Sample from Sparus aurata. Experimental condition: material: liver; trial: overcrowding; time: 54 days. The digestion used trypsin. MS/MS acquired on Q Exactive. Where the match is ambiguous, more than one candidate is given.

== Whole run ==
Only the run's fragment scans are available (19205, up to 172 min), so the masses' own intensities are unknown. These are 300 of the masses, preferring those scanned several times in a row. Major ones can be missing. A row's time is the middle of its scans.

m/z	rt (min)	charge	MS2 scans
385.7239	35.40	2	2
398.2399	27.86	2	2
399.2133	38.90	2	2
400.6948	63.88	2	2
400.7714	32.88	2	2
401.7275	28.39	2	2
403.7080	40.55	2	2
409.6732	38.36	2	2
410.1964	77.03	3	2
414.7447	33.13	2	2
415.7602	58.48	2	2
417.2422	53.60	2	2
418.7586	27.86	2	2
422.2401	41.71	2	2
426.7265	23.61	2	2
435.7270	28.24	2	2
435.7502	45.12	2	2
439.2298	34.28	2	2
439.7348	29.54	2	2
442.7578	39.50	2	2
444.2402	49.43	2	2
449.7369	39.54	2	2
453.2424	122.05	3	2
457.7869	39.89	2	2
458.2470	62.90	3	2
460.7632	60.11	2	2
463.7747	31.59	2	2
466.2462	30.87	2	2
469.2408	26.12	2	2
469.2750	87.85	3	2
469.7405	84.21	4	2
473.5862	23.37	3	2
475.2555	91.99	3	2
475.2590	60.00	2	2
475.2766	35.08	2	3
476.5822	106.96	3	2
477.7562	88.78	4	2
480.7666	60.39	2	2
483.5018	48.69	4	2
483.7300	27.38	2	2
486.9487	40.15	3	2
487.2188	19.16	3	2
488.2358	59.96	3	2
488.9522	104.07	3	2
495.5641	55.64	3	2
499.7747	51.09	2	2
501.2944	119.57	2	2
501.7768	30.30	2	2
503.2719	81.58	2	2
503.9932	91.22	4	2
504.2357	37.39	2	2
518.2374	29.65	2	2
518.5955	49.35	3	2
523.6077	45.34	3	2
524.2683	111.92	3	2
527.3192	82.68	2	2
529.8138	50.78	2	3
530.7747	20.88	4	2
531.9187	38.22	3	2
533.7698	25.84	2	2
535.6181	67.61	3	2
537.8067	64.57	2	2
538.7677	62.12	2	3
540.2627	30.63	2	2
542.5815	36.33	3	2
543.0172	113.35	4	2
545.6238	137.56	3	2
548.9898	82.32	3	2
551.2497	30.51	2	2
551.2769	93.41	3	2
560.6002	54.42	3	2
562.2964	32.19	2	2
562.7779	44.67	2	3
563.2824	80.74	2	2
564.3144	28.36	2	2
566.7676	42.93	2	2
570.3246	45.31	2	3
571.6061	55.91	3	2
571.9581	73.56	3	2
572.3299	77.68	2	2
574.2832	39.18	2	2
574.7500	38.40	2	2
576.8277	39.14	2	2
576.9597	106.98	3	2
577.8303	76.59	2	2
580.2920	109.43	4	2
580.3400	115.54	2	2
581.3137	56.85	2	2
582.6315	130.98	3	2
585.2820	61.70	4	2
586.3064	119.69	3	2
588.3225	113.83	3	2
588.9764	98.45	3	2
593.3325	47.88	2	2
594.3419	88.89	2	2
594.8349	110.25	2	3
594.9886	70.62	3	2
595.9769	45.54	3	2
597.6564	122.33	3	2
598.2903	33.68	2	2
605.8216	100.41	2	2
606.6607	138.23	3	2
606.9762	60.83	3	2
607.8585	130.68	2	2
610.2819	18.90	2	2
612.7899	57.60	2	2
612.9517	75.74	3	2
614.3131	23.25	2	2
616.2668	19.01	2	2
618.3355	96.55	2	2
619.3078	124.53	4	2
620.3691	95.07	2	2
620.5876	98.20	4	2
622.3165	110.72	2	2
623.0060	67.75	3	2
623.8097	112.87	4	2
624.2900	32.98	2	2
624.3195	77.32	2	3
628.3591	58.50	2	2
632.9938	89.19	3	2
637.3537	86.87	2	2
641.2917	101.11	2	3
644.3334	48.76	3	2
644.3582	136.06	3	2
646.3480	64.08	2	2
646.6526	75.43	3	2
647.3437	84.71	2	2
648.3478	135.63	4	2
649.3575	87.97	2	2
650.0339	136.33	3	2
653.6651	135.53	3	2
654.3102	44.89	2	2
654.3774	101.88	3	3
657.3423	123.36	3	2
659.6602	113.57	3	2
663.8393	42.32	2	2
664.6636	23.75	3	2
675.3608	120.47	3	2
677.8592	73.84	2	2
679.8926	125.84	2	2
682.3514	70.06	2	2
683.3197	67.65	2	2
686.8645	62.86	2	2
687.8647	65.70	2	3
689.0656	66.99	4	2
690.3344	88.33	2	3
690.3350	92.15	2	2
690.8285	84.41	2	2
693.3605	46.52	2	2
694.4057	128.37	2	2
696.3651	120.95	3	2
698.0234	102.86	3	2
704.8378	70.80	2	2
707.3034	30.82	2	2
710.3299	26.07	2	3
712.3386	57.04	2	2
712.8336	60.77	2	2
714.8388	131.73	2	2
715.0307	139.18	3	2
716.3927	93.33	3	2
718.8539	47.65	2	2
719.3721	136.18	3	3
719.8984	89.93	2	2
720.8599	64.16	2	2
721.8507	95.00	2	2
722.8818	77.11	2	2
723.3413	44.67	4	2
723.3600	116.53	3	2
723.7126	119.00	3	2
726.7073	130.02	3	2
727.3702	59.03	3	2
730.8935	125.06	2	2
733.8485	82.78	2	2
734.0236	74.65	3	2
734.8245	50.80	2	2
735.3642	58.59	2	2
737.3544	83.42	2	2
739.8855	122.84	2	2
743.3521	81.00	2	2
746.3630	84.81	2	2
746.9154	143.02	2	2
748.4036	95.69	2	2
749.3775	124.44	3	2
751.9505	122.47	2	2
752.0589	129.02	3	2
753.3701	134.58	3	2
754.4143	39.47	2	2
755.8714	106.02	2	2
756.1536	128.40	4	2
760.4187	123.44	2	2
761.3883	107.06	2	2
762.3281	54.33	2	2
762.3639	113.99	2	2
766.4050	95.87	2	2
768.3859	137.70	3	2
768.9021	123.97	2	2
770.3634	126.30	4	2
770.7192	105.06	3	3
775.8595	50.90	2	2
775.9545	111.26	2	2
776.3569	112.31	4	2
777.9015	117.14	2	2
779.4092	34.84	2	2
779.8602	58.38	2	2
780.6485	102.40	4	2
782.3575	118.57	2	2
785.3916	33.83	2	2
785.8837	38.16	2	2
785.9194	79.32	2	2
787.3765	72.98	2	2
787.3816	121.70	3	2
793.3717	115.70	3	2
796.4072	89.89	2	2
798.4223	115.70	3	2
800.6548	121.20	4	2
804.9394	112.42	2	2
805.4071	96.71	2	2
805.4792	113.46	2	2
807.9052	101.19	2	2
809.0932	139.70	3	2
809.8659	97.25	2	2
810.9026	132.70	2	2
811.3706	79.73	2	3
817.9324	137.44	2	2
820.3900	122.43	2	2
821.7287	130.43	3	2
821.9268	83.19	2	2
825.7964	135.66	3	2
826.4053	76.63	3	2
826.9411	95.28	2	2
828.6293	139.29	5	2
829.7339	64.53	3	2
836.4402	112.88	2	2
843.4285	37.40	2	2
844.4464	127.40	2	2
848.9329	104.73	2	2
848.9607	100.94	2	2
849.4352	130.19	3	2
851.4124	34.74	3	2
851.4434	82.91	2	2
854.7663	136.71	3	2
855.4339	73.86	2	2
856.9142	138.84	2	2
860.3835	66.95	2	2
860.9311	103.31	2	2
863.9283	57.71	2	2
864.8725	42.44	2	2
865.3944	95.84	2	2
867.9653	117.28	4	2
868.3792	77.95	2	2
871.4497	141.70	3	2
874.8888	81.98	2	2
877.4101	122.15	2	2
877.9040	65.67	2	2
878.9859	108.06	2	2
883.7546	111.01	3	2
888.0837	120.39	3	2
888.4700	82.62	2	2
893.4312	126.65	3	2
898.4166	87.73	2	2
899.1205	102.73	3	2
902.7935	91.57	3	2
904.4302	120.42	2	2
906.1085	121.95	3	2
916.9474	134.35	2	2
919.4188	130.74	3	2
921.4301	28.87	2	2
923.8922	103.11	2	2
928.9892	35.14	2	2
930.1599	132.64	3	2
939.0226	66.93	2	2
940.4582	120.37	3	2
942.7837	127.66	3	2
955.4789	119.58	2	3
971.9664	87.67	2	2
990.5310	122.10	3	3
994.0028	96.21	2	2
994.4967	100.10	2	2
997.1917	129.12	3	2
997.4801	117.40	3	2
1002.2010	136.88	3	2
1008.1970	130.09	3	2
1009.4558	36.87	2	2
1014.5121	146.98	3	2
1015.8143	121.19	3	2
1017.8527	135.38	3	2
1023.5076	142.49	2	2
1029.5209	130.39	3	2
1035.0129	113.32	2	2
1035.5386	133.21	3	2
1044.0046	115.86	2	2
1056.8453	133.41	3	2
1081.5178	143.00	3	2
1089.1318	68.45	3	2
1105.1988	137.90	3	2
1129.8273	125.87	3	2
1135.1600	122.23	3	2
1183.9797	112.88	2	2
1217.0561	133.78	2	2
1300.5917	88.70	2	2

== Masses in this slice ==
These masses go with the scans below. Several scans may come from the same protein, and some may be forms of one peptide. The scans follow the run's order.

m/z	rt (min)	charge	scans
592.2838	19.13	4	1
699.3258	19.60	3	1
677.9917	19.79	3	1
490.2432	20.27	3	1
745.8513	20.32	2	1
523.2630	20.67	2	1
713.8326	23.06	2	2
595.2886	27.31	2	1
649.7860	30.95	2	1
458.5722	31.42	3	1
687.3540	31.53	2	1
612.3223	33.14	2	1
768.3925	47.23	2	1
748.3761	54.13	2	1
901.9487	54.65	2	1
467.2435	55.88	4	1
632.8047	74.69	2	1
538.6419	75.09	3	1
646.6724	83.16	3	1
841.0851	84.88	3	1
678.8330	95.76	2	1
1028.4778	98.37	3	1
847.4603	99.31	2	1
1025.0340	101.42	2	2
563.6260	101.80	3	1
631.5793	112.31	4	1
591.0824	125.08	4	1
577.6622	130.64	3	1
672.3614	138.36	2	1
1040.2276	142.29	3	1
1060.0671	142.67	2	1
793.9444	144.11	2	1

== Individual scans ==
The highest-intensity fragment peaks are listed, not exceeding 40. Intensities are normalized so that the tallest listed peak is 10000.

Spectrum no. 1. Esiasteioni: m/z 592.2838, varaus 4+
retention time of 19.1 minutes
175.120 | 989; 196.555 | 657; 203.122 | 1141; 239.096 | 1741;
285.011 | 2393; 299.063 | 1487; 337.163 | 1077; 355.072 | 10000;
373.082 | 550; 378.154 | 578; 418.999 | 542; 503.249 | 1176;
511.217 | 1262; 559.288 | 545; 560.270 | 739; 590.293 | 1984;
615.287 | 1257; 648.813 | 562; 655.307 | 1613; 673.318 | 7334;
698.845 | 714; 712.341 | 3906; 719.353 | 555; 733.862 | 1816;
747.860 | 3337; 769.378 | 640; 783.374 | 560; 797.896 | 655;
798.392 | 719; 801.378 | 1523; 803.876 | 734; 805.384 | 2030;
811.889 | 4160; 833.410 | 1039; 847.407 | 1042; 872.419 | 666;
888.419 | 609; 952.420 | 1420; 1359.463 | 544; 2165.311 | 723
Interpreted peaks: 503.25 y5+; 560.27 y6+ +G; 673.32 y7+ +P(ox); 337.16 y7++; 801.38 y9+ +GA; 872.42 y10+ +A; 615.29 b7+; 712.34 b16++; 747.86 b17++ +A; 783.37 b18++ +A; 811.89 b19++ +G; 847.41 b20++ +A; 655.31 y7-H2O+
Match: GGRGETGP(ox)AGRPGEAGAAGAP(ox)GP(ox)GGEK, probability 25% or GGRGETGPAGRP(ox)GEAGAAGAP(ox)GP(ox)GGEK, probability 10% or anything else, probability 65%
The peaks do not settle the modification site.

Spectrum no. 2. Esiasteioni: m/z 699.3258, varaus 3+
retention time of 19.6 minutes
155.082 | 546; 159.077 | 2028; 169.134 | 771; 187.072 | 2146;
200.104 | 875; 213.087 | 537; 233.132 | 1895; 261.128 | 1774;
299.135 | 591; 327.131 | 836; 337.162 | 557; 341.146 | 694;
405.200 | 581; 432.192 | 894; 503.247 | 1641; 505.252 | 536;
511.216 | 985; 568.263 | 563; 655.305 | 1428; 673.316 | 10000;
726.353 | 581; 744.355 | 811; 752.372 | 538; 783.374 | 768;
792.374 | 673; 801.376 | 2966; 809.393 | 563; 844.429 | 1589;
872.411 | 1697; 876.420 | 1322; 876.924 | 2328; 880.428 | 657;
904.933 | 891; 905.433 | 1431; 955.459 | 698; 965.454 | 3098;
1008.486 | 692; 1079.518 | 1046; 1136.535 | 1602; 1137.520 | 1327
Interpreted peaks: nothing assigned
Match: no peptide assigned

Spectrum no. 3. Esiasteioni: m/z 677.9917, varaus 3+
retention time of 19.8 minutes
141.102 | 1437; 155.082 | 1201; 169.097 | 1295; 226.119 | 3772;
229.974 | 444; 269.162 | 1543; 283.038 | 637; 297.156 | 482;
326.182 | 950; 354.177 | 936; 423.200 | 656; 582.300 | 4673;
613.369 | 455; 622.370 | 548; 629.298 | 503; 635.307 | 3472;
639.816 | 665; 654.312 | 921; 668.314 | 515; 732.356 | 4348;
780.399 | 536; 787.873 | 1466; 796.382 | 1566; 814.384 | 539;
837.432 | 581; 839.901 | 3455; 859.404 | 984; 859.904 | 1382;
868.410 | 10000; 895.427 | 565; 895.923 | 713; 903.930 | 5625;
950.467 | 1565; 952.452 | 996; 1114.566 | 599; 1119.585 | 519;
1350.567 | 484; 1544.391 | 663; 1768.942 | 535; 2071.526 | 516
Interpreted peaks: 780.40 y8+; 837.43 y9+ +G; 950.47 y10+ +P(ox); 582.30 y12++ +GR; 639.82 y13++ +D; 732.36 y15++ +GQ; 796.38 y16++ +Q; 839.90 y17++ +S; 868.41 y18++ +G; 903.93 y19++ +A; 952.45 y20++ +P; 635.31 y20+++; 654.31 y21+++ +G; 226.12 b3+ +AGP; 297.16 b4+ +A; 354.18 b5+ +G; 787.87 y16-NH3++; 859.40 y18-H2O++; 859.90 y18-NH3++; 895.43 y19-NH3++; 423.20 b6-H2O+; 269.16 a4+; 326.18 a5+; 141.10 PA-CO internal; 155.08 GP internal; 169.10 PA internal; 895.92 y19-NH3++ 13C
Match: AGPAGSQGQDGRP(ox)GPP(ox)GPSGPR, probability 60% or anything else, probability 40%

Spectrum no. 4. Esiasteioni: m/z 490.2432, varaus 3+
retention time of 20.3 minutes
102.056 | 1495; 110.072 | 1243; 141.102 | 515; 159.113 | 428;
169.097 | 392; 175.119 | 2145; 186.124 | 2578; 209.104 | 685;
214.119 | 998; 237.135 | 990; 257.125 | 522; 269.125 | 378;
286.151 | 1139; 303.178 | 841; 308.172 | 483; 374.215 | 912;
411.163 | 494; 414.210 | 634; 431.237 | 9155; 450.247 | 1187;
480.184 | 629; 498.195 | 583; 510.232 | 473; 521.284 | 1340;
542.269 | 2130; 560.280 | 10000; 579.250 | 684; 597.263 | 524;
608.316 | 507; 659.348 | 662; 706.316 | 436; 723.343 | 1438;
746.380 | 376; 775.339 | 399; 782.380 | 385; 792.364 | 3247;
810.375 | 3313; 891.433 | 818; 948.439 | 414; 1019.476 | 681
Interpreted peaks: 175.12 y1+ +R; 303.18 y2+ +Q; 374.22 y3+ +A; 431.24 y4+ +G; 560.28 y5+ +E; 659.35 y6+ +V; 746.38 y7+ +S; 948.44 y9+ +SD; 1019.48 y10+ +A; 214.12 b2+ +NV; 450.25 b4+ +VH; 521.28 b5+ +A; 608.32 b6+ +S; 723.34 b7+ +D; 810.38 b8+ +S; 286.15 y2-NH3+; 414.21 y4-NH3+; 542.27 y5-H2O+; 706.32 b7-NH3+; 792.36 b8-H2O+; 891.43 b9-H2O+; 186.12 a2+; 782.38 a8+; 209.10 HA internal; 237.14 VH internal; 257.13 GAQ internal; 308.17 VHA internal; 411.16 HASD internal; 102.06 immonium E; 110.07 immonium H
Match: NVVHASDSVEGAQR, probability 99%

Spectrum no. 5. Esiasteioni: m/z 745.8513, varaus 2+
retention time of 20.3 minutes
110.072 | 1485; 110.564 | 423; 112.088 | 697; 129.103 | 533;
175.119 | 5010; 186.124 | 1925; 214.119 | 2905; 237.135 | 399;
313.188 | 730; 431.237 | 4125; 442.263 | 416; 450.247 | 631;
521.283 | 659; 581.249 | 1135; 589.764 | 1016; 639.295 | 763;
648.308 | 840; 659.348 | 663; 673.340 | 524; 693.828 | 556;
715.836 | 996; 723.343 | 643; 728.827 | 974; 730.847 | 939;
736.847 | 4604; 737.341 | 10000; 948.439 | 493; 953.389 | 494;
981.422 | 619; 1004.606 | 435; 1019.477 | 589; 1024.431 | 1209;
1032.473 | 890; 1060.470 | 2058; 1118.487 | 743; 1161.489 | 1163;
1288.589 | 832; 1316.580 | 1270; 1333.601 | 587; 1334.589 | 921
Relative to scan 4, this peptide measures about 21.98 Da heavier. Recurring here: scan 4's b2+, b4+, b5+, b7+, y1+ and y4+.
Interpreted peaks: 175.12 y1+ +R; 431.24 y4+ +GAQ; 589.76 y11++; 639.30 y12++ +V; 214.12 b2+ +NV; 313.19 b3+ +V; 450.25 b4+ +H; 521.28 b5+ +A; 723.34 b7+ +SD; 1060.47 b10+ +SVE(na); 1316.58 b13+ +GAQ; 953.39 y9-NH3+; 1024.43 y10-NH3+; 1161.49 y11-NH3+; 581.25 y11-NH3++; 186.12 a2+; 1032.47 a10+; 1288.59 a13+; 736.85 precursor-H2O++; 737.34 precursor-NH3++; 237.14 VH internal; 110.07 immonium H; 112.09 immonium R-NH3
Match: NVVHASDSVEGAQR + a sodium ion in place of a proton (+21.982 Da) (site open), probability 90%

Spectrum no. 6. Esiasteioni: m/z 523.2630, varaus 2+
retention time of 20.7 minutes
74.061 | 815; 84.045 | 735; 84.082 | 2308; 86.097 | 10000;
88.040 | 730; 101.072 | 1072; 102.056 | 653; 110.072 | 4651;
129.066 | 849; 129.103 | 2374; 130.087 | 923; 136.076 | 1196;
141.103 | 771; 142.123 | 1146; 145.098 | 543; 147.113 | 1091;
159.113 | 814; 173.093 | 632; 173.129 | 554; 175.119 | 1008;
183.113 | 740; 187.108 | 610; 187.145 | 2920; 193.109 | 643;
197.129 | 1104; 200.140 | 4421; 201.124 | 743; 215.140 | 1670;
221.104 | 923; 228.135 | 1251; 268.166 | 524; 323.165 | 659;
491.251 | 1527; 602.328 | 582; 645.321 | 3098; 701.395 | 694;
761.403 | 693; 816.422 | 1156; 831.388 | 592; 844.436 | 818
Interpreted peaks: 147.11 y1+ +K; 645.32 y6+; 323.17 y6++; 831.39 y8+ +AD; 215.14 b2+ +IT; 129.10 y1-H2O+; 130.09 y1-NH3+; 197.13 b2-H2O+; 268.17 b3-H2O+; 187.15 a2+; 74.06 immonium T; 84.08 immonium K-NH3; 86.10 immonium L/I; 88.04 immonium D
Match: ITADPADNTK, probability 90%

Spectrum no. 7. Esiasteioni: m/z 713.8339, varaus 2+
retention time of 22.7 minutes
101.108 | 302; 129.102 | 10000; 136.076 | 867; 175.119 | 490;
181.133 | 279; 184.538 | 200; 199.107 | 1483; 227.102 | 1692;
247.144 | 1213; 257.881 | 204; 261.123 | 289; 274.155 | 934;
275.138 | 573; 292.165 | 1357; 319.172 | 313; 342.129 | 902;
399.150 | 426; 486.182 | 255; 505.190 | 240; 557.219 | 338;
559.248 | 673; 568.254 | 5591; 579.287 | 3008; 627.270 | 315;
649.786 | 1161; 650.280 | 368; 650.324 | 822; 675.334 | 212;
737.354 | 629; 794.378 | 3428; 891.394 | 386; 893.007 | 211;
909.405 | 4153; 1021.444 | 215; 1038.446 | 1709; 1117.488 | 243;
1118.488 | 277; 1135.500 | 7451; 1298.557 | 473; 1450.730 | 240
Interpreted peaks: 175.12 y1+ +R; 319.17 y3+ +GS; 579.29 y5+ +PY; 650.32 y6+ +A; 737.35 y7+ +S; 794.38 y8+ +G; 909.41 y9+ +D; 1038.45 y10+ +E; 1135.50 y11+ +P; 568.25 y11++; 1298.56 y12+ +Y; 649.79 y12++; 292.17 b2+ +KY; 891.39 y9-H2O+; 1117.49 y11-H2O+; 559.25 y11-H2O++; 274.16 b2-H2O+; 275.14 b2-NH3+; 101.11 a1+; 199.11 PE-CO internal; 227.10 PE internal; 261.12 YP internal; 342.13 PED internal; 399.15 PEDG internal; 486.18 PEDGS internal; 505.19 YPED internal; 557.22 PEDGSA internal; 136.08 immonium Y; 1118.49 y11-H2O+ 13C
Match: KYPEDGSAPYGSR, probability 99%

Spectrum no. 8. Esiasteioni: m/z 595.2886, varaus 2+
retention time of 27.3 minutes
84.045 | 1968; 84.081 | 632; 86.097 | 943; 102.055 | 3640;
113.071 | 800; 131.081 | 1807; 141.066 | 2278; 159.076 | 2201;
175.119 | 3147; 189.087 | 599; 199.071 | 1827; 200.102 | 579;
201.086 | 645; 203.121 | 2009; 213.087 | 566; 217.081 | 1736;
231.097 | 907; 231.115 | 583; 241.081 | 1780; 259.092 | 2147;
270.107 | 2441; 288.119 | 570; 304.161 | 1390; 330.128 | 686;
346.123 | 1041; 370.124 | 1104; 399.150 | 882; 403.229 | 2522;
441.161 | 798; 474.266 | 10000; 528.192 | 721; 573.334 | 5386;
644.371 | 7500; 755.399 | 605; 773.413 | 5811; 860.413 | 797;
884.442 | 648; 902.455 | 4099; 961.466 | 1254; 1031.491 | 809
Interpreted peaks: 175.12 y1+ +R; 304.16 y2+ +E; 403.23 y3+ +V; 474.27 y4+ +A; 573.33 y5+ +V; 644.37 y6+ +A; 773.41 y7+ +E; 902.46 y8+ +E; 1031.49 y9+ +E; 159.08 b2+ +AS; 288.12 b3+ +E; 755.40 y7-H2O+; 884.44 y8-H2O+; 141.07 b2-H2O+; 270.11 b3-H2O+; 399.15 b4-H2O+; 528.19 b5-H2O+; 131.08 a2+; 189.09 SE-CO internal; 199.07 SE-H2O internal; 201.09 EA internal; 217.08 SE internal; 231.10 EE-CO internal; 241.08 EE-H2O internal; 259.09 EE internal; 330.13 EEA internal; 346.12 SEE internal; 84.05 immonium E-H2O; 102.06 immonium E
Match: ASEEEAVAVER, probability 99%

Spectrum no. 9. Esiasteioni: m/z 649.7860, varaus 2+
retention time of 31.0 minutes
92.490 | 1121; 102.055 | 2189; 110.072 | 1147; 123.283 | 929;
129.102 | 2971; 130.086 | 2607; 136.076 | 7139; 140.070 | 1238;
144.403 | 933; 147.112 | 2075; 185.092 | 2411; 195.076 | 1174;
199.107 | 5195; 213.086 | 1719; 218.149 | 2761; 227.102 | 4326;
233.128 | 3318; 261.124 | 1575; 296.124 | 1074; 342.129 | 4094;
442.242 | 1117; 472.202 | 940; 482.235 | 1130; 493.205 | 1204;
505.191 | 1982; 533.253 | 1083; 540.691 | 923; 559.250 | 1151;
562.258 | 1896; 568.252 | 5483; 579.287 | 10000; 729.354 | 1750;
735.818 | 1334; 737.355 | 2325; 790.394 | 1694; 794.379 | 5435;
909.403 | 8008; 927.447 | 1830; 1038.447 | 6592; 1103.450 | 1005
Against scan 7, the neutral mass is about 128.10 Da lighter. Recurring here: that scan's y5+, y7+, y8+, y9+, y10+ and y11++.
Interpreted peaks: 482.24 y4+; 579.29 y5+ +P; 737.36 y7+ +SA; 794.38 y8+ +G; 909.40 y9+ +D; 1038.45 y10+ +E; 568.25 y11++ +P; 261.12 b2+ +YP; 505.19 b4+ +ED; 562.26 y5-NH3+; 559.25 y11-H2O++; 233.13 a2+; 199.11 PE-CO internal; 227.10 PE internal; 342.13 PED internal; 102.06 immonium E; 136.08 immonium Y
Match: YPEDGSAPYGSR, probability 99%

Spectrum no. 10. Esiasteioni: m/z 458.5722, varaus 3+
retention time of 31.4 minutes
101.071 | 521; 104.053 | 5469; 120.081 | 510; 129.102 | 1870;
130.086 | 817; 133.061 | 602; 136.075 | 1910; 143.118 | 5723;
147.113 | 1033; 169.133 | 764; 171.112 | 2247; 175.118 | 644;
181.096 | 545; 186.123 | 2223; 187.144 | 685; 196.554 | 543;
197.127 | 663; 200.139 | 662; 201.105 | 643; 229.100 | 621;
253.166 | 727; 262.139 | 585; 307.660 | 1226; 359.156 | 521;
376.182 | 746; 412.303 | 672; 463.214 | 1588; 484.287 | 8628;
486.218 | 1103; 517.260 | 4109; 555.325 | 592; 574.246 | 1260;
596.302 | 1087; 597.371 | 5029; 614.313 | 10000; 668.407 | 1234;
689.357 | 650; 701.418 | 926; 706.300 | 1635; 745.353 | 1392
Interpreted peaks: 147.11 y1+ +K; 262.14 y2+ +D; 376.18 y3+ +N; 463.21 y4+ +S; 706.30 y6+ +DQ; 484.29 b4+; 597.37 b5+ +I; 668.41 b6+ +A; 129.10 y1-H2O+; 130.09 y1-NH3+; 359.16 y3-NH3+; 574.25 y5-NH3+; 253.17 b2-NH3+; 101.07 immonium Q
Match: IRVDIADQSNDK, probability 99%

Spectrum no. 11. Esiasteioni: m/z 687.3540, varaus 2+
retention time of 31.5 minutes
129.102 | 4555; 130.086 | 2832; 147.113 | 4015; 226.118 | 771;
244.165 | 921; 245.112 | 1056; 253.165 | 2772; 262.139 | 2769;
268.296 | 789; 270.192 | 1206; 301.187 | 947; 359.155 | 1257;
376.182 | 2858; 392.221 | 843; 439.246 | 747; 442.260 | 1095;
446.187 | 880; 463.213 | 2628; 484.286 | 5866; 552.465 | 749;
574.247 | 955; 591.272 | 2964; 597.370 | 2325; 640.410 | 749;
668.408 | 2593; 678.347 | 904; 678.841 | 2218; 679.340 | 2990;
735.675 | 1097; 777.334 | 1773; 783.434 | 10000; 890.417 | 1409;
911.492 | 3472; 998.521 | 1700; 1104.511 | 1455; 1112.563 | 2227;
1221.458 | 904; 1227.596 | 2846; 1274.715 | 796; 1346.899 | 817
Same neutral mass as scan 10, at another charge and at about the same time. The peaks in common include that scan's b4+, b5+, b6+, y1+, y2+, y3+ and y4+.
Interpreted peaks: 147.11 y1+ +K; 262.14 y2+ +D; 376.18 y3+ +N; 463.21 y4+ +S; 591.27 y5+ +Q; 777.33 y7+ +AD; 890.42 y8+ +I; 1104.51 y10+ +VD; 270.19 b2+ +IR; 484.29 b4+ +VD; 597.37 b5+ +I; 668.41 b6+ +A; 783.43 b7+ +D; 392.22 b7++; 911.49 b8+ +Q; 998.52 b9+ +S; 1112.56 b10+ +N; 1227.60 b11+ +D; 129.10 y1-H2O+; 130.09 y1-NH3+; 245.11 y2-NH3+; 359.16 y3-NH3+; 446.19 y4-NH3+; 574.25 y5-NH3+; 253.17 b2-NH3+; 640.41 a6+; 678.35 precursor-H2O++; 678.84 precursor-NH3++; 679.34 precursor-NH3++ 13C
Match: IRVDIADQSNDK, probability 99%

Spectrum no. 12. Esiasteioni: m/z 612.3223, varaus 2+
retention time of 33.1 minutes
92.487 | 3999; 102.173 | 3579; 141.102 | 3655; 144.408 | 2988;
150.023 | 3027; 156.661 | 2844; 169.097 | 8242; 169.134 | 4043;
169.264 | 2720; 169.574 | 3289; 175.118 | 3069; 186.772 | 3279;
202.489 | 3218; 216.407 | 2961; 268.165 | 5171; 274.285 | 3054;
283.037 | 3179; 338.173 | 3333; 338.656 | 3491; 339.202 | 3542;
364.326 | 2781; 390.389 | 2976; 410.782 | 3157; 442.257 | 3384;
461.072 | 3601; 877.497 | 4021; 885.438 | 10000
Interpreted peaks: 175.12 y1+ +R; 885.44 y7+; 169.10 b2+ +AP; 268.17 b3+ +V; 339.20 b4+ +A; 141.10 a2+
Match: APVAPNEEQLR, probability 90%

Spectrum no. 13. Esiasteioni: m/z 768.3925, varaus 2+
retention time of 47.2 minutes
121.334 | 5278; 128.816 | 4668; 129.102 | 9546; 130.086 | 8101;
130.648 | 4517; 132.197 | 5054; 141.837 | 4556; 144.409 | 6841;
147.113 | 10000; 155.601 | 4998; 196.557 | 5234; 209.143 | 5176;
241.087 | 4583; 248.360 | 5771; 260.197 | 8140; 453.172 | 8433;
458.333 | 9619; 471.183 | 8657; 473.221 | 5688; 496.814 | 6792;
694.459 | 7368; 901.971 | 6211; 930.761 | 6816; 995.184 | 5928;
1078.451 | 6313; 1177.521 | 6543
Interpreted peaks: 147.11 y1+ +K; 260.20 y2+ +L; 458.33 y4+ +VV; 694.46 y6+ +VH; 471.18 b5+; 1078.45 b10+; 1177.52 b11+ +V; 129.10 y1-H2O+; 130.09 y1-NH3+; 453.17 b5-H2O+
Match: (pyro)-QASNSQQDVHVVLK, probability 90%

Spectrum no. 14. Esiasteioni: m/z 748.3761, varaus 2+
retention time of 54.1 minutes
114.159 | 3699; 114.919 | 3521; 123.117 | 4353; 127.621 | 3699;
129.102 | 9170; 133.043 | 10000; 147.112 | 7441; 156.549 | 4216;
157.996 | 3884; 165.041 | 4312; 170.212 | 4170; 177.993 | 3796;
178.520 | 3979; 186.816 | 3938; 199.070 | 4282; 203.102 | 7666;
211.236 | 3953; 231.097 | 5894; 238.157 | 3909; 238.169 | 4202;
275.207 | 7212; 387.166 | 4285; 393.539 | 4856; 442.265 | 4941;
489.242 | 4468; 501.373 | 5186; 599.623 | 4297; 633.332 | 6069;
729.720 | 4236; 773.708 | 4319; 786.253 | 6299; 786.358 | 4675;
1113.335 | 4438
Interpreted peaks: 147.11 y1+ +K; 275.21 y2+ +K; 501.37 y4+ +LI; 633.33 y10++; 231.10 b2+ +TE; 129.10 y1-H2O+; 203.10 a2+; 133.04 immonium C(cam)
Match: TEC(cam)ENDFVLIKK, probability 90%

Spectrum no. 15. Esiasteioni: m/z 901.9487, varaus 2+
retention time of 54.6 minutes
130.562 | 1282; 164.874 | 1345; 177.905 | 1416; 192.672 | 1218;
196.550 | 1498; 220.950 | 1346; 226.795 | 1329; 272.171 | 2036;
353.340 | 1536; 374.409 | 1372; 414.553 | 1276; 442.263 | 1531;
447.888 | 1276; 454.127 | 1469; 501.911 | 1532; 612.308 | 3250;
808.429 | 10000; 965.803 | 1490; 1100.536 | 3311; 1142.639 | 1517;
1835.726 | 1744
Interpreted peaks: 272.17 y2+ +PR; 612.31 y6+; 808.43 y8+ +PV; 1100.54 y10+ +YE
Match: LVSTSNTYEPVGPGEPR, probability 90%

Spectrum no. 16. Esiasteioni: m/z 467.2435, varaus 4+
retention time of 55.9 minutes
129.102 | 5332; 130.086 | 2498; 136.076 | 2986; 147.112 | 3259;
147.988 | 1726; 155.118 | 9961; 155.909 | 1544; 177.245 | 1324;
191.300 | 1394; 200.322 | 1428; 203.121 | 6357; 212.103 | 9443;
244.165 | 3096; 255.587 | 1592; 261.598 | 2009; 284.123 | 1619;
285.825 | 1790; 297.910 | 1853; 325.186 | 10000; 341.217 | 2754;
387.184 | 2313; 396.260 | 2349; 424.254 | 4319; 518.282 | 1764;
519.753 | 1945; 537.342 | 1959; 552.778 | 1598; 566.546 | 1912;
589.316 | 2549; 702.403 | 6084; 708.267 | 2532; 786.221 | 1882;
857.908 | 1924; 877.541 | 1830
Interpreted peaks: 147.11 y1+ +K; 519.75 y9++; 212.10 b2+ +PN; 325.19 b3+ +I; 424.25 b4+ +V; 537.34 b5+ +L; 129.10 y1-H2O+; 130.09 y1-NH3+; 396.26 a4+
Match: PNIVLFSGSSHHDLSQK, probability 90%

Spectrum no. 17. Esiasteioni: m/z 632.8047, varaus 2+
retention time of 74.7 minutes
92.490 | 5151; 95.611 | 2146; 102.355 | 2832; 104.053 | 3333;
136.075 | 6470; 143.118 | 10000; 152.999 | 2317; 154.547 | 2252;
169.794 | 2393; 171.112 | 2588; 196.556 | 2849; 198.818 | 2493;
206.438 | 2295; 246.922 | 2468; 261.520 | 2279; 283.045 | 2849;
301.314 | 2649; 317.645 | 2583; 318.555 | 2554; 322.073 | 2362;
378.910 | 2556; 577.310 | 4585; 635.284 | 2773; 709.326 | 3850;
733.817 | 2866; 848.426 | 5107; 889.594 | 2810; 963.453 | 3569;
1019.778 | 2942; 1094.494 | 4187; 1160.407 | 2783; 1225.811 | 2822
Interpreted peaks: 577.31 y5+; 848.43 y8+ +GDV; 963.45 y9+ +D; 1094.49 y10+ +M; 171.11 b2+ +AV; 143.12 a2+; 104.05 immonium M
Match: AVMDGDVITGMR, probability 90%

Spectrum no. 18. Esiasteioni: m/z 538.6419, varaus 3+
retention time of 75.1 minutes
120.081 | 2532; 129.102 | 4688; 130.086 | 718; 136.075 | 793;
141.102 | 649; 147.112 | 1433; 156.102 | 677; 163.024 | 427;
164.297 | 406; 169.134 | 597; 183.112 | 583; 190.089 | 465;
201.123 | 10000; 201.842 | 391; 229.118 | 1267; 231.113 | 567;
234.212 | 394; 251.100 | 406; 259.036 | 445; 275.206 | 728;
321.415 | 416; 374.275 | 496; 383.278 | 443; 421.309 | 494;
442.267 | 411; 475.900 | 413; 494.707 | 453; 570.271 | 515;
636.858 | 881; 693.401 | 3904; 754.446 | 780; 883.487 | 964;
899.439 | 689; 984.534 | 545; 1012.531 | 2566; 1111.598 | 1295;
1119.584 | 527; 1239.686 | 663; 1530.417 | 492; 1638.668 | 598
Interpreted peaks: 147.11 y1+ +K; 275.21 y2+ +K; 374.28 y3+ +V; 636.86 y10++; 693.40 y11++ +L; 229.12 b2+ +DI; 1111.60 b9+; 129.10 y1-H2O+; 130.09 y1-NH3+; 201.12 a2+; 383.28 LLR internal
Match: DILLREELEEVKK, probability 99%

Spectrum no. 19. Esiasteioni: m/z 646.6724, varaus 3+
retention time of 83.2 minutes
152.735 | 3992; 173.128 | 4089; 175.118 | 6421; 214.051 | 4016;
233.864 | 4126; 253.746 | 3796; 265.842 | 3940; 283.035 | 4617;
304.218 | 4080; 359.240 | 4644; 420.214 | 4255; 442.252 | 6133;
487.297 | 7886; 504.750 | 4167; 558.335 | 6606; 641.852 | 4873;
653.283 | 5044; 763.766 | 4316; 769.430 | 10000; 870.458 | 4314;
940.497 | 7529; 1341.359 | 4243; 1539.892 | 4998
Interpreted peaks: 175.12 y1+ +R; 359.24 y3+ +LA; 487.30 y4+ +Q; 558.34 y5+ +A; 769.43 y7+ +PN; 940.50 y9+ +NG
Match: IGSLQEQLENGPNAQLAR, probability 90%

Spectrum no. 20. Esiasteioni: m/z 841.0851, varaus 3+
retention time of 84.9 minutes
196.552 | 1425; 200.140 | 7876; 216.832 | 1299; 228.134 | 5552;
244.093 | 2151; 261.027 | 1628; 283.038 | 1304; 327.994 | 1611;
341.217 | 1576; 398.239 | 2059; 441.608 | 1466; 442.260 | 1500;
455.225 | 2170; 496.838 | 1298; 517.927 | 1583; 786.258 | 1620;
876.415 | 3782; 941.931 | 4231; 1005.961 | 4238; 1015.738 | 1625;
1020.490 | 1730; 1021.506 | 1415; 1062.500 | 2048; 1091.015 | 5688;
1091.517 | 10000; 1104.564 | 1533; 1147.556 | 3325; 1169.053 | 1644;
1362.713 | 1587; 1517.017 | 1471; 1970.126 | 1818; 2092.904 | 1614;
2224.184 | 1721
Interpreted peaks: 876.42 y18++; 941.93 y19++ +M; 1005.96 y20++ +Q; 1062.50 y21++ +L; 1091.02 y22++ +G; 1147.56 y23++ +I; 228.13 b2+ +NI; 341.22 b3+ +I; 398.24 b4+ +G; 200.14 a2+; 1091.52 y22++ 13C
Match: NIIGLQMGTNAGASQAGMTGYGRPR, probability 90%

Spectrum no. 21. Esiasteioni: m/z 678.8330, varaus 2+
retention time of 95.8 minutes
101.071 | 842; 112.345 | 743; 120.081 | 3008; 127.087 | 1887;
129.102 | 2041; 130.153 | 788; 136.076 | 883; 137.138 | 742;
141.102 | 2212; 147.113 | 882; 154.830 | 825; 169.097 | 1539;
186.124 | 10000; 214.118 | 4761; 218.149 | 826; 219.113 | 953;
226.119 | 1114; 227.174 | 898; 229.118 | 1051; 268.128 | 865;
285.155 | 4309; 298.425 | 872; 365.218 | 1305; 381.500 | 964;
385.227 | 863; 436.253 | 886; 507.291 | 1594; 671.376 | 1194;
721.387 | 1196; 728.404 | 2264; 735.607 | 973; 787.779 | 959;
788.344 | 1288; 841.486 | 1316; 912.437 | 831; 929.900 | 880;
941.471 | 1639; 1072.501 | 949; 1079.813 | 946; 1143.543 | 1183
Interpreted peaks: 147.11 y1+ +K; 218.15 y2+ +A; 365.22 y3+ +F; 436.25 y4+ +A; 507.29 y5+ +A; 721.39 y7+ +VD; 941.47 y9+ +GY; 1072.50 y10+ +M; 1143.54 y11+ +A; 214.12 b2+ +NV; 285.16 b3+ +A; 129.10 y1-H2O+; 268.13 b3-NH3+; 186.12 a2+; 219.11 AF internal; 120.08 immonium F; 136.08 immonium Y
Match: NVAMGYVDAAFAK, probability 99%

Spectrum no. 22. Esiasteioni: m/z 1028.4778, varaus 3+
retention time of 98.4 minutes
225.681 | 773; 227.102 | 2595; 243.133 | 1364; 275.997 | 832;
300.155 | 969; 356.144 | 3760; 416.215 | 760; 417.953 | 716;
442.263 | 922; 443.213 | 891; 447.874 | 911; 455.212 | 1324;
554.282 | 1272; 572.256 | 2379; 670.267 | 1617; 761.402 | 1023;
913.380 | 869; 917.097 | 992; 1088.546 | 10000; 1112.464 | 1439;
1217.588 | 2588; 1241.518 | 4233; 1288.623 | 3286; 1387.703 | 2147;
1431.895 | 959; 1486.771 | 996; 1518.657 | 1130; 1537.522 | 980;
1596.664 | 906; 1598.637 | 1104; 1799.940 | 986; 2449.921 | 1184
Interpreted peaks: nothing assigned
Match: no confident match

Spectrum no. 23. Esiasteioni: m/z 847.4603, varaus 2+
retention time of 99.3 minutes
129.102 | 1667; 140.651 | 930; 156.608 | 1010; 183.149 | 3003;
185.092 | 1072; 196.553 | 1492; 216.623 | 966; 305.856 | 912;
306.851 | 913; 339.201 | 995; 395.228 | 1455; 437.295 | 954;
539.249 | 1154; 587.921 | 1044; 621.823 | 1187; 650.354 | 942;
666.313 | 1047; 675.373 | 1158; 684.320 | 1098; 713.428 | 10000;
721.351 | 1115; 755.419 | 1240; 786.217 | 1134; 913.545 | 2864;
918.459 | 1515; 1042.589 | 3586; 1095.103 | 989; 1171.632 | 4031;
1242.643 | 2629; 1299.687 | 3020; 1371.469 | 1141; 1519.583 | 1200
Interpreted peaks: 713.43 y7+; 913.55 y9+ +SI; 1042.59 y10+ +E; 1171.63 y11+ +E; 1299.69 y12+ +Q; 650.35 y12++; 755.42 y14++ +PI; 185.09 b2+ +PS; 395.23 b4+ +PI; 339.20 PIQ internal; 684.32 PIQEES internal
Match: PSPIQEESIPIALSGR, probability 90%

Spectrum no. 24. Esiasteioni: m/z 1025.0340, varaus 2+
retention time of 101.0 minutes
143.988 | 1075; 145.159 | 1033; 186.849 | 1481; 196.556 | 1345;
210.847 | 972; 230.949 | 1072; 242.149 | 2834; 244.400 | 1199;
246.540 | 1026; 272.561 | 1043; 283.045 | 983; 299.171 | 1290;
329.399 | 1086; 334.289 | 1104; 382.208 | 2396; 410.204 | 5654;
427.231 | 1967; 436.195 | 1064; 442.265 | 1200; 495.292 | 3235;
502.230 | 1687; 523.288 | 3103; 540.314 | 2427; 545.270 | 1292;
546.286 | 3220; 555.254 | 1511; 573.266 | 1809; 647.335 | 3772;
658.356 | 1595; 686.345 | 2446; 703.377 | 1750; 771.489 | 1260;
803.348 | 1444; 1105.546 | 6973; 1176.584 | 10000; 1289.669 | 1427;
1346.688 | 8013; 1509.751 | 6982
Interpreted peaks: 546.29 y5+; 647.34 y6+ +T; 1105.55 y11+; 1176.58 y12+ +A; 1289.67 y13+ +I; 1346.69 y14+ +G; 1509.75 y15+ +Y; 242.15 b3+ +AGI; 427.23 b5+ +AN; 540.31 b6+ +L; 703.38 b7+ +Y; 410.20 b5-NH3+; 523.29 b6-NH3+; 686.35 b7-NH3+; 299.17 IAN internal
Match: AGIANLYGIAGSTNVTGDQVK, probability 90%

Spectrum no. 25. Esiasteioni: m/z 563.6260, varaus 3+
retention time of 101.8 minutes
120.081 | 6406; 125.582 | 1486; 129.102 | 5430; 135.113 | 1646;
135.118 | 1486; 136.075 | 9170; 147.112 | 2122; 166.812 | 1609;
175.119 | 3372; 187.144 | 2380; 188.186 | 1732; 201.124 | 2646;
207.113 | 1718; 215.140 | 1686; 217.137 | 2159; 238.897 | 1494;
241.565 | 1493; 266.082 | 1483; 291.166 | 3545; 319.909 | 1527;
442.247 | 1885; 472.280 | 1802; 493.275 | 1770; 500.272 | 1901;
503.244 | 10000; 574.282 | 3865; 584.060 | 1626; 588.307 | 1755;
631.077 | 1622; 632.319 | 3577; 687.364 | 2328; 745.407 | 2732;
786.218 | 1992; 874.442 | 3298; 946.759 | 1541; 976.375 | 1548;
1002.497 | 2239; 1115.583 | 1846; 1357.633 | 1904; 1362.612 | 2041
Interpreted peaks: 147.11 y1+ +K; 291.17 y3+ +GS; 503.24 y5+ +PD; 574.28 y6+ +A; 687.36 y7+ +I; 632.32 b5+; 745.41 b6+ +L; 874.44 b7+ +E; 1002.50 b8+ +Q; 1115.58 b9+ +I; 129.10 y1-H2O+; 207.11 a2+; 493.28 HLLE internal; 120.08 immonium F; 136.08 immonium Y
Match: AYFHLLEQIAPDGSK, probability 99%

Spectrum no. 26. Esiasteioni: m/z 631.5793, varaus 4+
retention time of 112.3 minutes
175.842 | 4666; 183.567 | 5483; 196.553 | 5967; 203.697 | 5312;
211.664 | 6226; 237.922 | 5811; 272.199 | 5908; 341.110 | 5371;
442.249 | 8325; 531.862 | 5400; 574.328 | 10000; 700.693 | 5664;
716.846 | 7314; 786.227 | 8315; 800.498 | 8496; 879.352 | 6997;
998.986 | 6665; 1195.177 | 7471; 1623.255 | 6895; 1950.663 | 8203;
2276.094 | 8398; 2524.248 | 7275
Interpreted peaks: 574.33 y5+; 800.50 y7+ +LI; 716.85 b12++
Match: FIHLLHSEDPDQQYLILNTAR, probability 60% or anything else, probability 40%

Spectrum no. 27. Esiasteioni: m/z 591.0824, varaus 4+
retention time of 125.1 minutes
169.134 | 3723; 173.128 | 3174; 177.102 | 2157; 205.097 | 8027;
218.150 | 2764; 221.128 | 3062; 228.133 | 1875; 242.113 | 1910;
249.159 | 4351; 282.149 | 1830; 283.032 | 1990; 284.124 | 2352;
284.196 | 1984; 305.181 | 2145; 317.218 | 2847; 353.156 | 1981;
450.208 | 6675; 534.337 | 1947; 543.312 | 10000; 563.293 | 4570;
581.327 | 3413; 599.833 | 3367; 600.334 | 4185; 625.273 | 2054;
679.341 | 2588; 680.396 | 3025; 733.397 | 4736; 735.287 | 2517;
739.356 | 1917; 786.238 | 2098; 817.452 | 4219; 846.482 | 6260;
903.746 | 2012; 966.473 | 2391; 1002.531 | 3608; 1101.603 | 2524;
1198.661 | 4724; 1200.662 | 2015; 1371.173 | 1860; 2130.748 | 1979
Interpreted peaks: 218.15 y2+ +AK; 305.18 y3+ +S; 581.33 y5+ +YL; 680.40 y6+ +V; 817.45 y7+ +H; 1002.53 y9+ +GQ; 1101.60 y10+ +V; 1198.66 y11+ +P; 599.83 y11++; 205.10 b2+ +FG; 177.10 a2+; 242.11 PSG internal; 284.20 ILG internal; 353.16 SGAH internal; 450.21 PSGAH internal; 563.29 PSGAHI internal; 600.33 y11++ 13C
Match: FGLPSGAHILGLPVGQHVYLSAK, probability 90%

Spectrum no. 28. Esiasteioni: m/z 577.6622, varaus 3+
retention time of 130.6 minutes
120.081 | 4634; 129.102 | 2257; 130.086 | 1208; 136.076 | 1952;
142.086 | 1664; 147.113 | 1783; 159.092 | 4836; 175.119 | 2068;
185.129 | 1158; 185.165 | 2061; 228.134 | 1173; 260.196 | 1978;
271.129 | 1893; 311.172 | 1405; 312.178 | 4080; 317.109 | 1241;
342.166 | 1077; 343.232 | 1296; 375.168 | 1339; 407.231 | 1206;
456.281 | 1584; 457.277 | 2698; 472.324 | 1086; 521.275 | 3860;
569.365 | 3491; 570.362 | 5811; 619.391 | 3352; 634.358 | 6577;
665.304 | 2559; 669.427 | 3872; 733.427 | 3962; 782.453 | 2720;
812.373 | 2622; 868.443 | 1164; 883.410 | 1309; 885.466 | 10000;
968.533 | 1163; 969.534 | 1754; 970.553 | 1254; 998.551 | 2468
Interpreted peaks: 147.11 y1+ +K; 260.20 y2+ +L; 407.23 y3+ +M(ox); 521.28 y4+ +N; 634.36 y5+ +I; 733.43 y6+ +V; 456.28 b4+; 569.37 b5+ +L; 885.47 b8+ +SND; 998.55 b9+ +L; 129.10 y1-H2O+; 130.09 y1-NH3+; 343.23 y3-CH4SO+; 457.28 y4-CH4SO+; 570.36 y5-CH4SO+; 669.43 y6-CH4SO+; 868.44 b8-NH3+; 970.55 a9+; 317.11 SND internal; 375.17 INM(ox) internal
Match: KLDVLSNDLVINM(ox)LK, probability 99%

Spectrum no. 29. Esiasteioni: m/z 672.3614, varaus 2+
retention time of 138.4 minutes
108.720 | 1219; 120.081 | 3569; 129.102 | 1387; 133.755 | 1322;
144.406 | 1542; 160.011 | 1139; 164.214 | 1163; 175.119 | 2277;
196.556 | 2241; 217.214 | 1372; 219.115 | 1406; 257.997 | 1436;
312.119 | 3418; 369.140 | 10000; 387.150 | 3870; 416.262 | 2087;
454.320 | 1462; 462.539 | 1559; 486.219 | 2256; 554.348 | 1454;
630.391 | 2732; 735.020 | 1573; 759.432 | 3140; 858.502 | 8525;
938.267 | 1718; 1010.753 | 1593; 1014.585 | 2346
Interpreted peaks: 175.12 y1+ +R; 416.26 y3+ +LQ; 630.39 y5+ +TL; 759.43 y6+ +E; 858.50 y7+ +V; 1014.59 y9+ +GV; 387.15 b4+; 486.22 b5+ +V; 312.12 b3-H2O+; 369.14 b4-H2O+
Match: (ac)-ADTGVVETLLQR, probability 99%

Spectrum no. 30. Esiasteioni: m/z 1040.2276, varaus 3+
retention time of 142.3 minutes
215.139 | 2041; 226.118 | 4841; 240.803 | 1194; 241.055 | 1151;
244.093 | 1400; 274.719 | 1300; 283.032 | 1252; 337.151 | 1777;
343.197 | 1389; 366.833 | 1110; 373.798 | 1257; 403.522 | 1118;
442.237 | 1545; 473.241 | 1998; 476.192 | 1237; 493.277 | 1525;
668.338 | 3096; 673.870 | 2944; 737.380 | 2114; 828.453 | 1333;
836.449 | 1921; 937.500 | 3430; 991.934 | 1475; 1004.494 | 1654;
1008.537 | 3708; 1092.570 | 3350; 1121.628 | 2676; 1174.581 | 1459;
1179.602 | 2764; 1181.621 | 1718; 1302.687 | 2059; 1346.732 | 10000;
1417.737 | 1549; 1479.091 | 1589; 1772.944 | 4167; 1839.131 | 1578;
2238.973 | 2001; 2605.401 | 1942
Interpreted peaks: 737.38 y6+; 836.45 y7+ +V; 937.50 y8+ +T; 1008.54 y9+ +A; 1121.63 y10+ +L; 1346.73 y12+ +PQ; 673.87 y12++; 215.14 b2+ +TL; 343.20 b4+ +GA; 1417.74 b15+; 1772.94 b18+ +IIE; 226.12 PQ internal; 244.09 NE internal; 473.24 PLFD internal
Match: TLGAAASTGSKPLFDIIEPQLATVNEYALK, probability 90%

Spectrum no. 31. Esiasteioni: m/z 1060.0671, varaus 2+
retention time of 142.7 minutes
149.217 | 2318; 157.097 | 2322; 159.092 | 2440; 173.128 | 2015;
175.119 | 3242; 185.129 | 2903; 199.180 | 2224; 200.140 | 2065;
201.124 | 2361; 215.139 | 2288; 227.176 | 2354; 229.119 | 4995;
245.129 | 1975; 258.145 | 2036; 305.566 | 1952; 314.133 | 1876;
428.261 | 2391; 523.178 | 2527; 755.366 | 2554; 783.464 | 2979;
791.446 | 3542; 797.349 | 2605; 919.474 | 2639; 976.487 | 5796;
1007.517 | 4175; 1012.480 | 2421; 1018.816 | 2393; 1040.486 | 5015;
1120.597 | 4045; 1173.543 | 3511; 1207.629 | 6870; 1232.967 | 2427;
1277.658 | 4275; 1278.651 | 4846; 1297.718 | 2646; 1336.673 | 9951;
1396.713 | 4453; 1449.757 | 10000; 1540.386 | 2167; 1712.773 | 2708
Interpreted peaks: 175.12 y1+ +R; 791.45 y6+; 1007.52 y8+ +TD; 1120.60 y9+ +L; 1207.63 y10+ +S; 1336.67 y11+ +E; 1449.76 y12+ +L; 229.12 b2+ +VE; 783.46 b7+; 201.12 a2+
Match: VELEAKLESLTDEINFLR, probability 90%

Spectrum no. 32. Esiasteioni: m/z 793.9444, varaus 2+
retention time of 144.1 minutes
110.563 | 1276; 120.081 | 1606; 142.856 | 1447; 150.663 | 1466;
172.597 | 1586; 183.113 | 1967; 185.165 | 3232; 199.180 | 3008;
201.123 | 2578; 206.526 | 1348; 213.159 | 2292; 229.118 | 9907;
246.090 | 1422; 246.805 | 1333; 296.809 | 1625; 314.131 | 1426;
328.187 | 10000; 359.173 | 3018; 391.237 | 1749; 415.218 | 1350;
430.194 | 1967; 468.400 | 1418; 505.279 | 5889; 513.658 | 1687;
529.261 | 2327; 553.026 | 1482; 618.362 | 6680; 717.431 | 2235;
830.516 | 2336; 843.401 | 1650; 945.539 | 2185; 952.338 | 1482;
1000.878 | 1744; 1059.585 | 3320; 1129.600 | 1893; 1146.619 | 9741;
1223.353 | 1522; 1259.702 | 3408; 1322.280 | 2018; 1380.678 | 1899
Interpreted peaks: 391.24 y3+ +MLK; 505.28 y4+ +N; 618.36 y5+ +I; 717.43 y6+ +V; 830.52 y7+ +L; 945.54 y8+ +D; 1059.59 y9+ +N; 1146.62 y10+ +S; 1259.70 y11+ +L; 229.12 b2+ +LD; 328.19 b3+ +V; 1129.60 y10-NH3+; 201.12 a2+; 185.17 VL-CO internal; 213.16 VL internal; 246.09 NM internal; 359.17 INM internal; 415.22 DVLS internal; 430.19 LSND internal
Match: LDVLSNDLVINMLK, probability 99%

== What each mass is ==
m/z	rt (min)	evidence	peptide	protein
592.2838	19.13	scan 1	GGRGETGP(ox)AGRPGEAGAAGAP(ox)GP(ox)GGEK (only a guess)	COL1A1, if the peptide is right
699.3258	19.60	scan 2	unknown	-
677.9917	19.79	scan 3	AGPAGSQGQDGRP(ox)GPP(ox)GPSGPR (uncertain)	COL1A1, if the peptide is right
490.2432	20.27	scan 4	NVVHASDSVEGAQR	NME4
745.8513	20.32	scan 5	NVVHASDSVEGAQR + a sodium ion in place of a proton (+21.982 Da) (site open)	NME4
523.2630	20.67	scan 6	ITADPADNTK	NADH-cytochrome b5 reductase (A0A671VNW4)
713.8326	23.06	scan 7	KYPEDGSAPYGSR	fbp1b
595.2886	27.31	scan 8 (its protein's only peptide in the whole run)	ASEEEAVAVER	NHERF1 (rests on one peptide)
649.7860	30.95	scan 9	YPEDGSAPYGSR	fbp1b
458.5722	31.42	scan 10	IRVDIADQSNDK	EIF4B
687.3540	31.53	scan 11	IRVDIADQSNDK	EIF4B
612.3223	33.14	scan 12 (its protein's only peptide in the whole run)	APVAPNEEQLR	SH2 domain-containing protein (A0A671VKZ5) (rests on one peptide)
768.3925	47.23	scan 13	(pyro)-QASNSQQDVHVVLK	NSFL1C
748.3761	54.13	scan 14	TEC(cam)ENDFVLIKK	Cytoskeletal type II keratin 8 (A0A1S6JYS2)
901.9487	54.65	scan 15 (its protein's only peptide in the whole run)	LVSTSNTYEPVGPGEPR	tpk1 (rests on one peptide)
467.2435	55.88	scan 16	PNIVLFSGSSHHDLSQK	ribose-phosphate diphosphokinase (A0A671XIX9)
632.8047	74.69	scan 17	AVMDGDVITGMR	CRYM
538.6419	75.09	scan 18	DILLREELEEVKK	NADH-cytochrome b5 reductase (A0A671VNW4)
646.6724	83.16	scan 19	IGSLQEQLENGPNAQLAR	Ribosome binding protein 1b (A0A671V3Q8)
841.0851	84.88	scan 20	NIIGLQMGTNAGASQAGMTGYGRPR	TAGLN
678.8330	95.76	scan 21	NVAMGYVDAAFAK	AMT
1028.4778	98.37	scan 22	unknown	-
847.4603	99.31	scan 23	PSPIQEESIPIALSGR	RNA helicase (A0A671Z2Y9)
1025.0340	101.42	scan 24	AGIANLYGIAGSTNVTGDQVK	fbp1b
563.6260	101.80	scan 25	AYFHLLEQIAPDGSK	Plastin-3 (A0A671WPF7)
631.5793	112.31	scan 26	FIHLLHSEDPDQQYLILNTAR (uncertain)	VPS35, if the peptide is right
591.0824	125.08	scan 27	FGLPSGAHILGLPVGQHVYLSAK	NADH-cytochrome b5 reductase (A0A671VNW4)
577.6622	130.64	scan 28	KLDVLSNDLVINM(ox)LK	fbp1b
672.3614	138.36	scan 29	(ac)-ADTGVVETLLQR	FARSA
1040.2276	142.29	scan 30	TLGAAASTGSKPLFDIIEPQLATVNEYALK	plin3
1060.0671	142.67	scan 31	VELEAKLESLTDEINFLR	Cytoskeletal type II keratin 8 (A0A1S6JYS2)
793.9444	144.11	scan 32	LDVLSNDLVINMLK	fbp1b

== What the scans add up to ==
- Scans 6, 18 and 27: 3 peptides of NADH-cytochrome b5 reductase (LOC115585987, A0A671VNW4). These scans cover residues 72-94, 204-213 and 225-237 of its 311 residues.
- Scans 7, 9, 24, 28 and 32: 5 peptides of Fructose-1,6-bisphosphatase 1 (fbp1b, A0A671VE97). These scans cover residues 52-87 and 232-244 of its 337 residues.
- Scans 14 and 31: 2 peptides of Cytoskeletal type II keratin 8 (A0A1S6JYS2). These scans cover residues 217-228 and 238-255 of its 540 residues.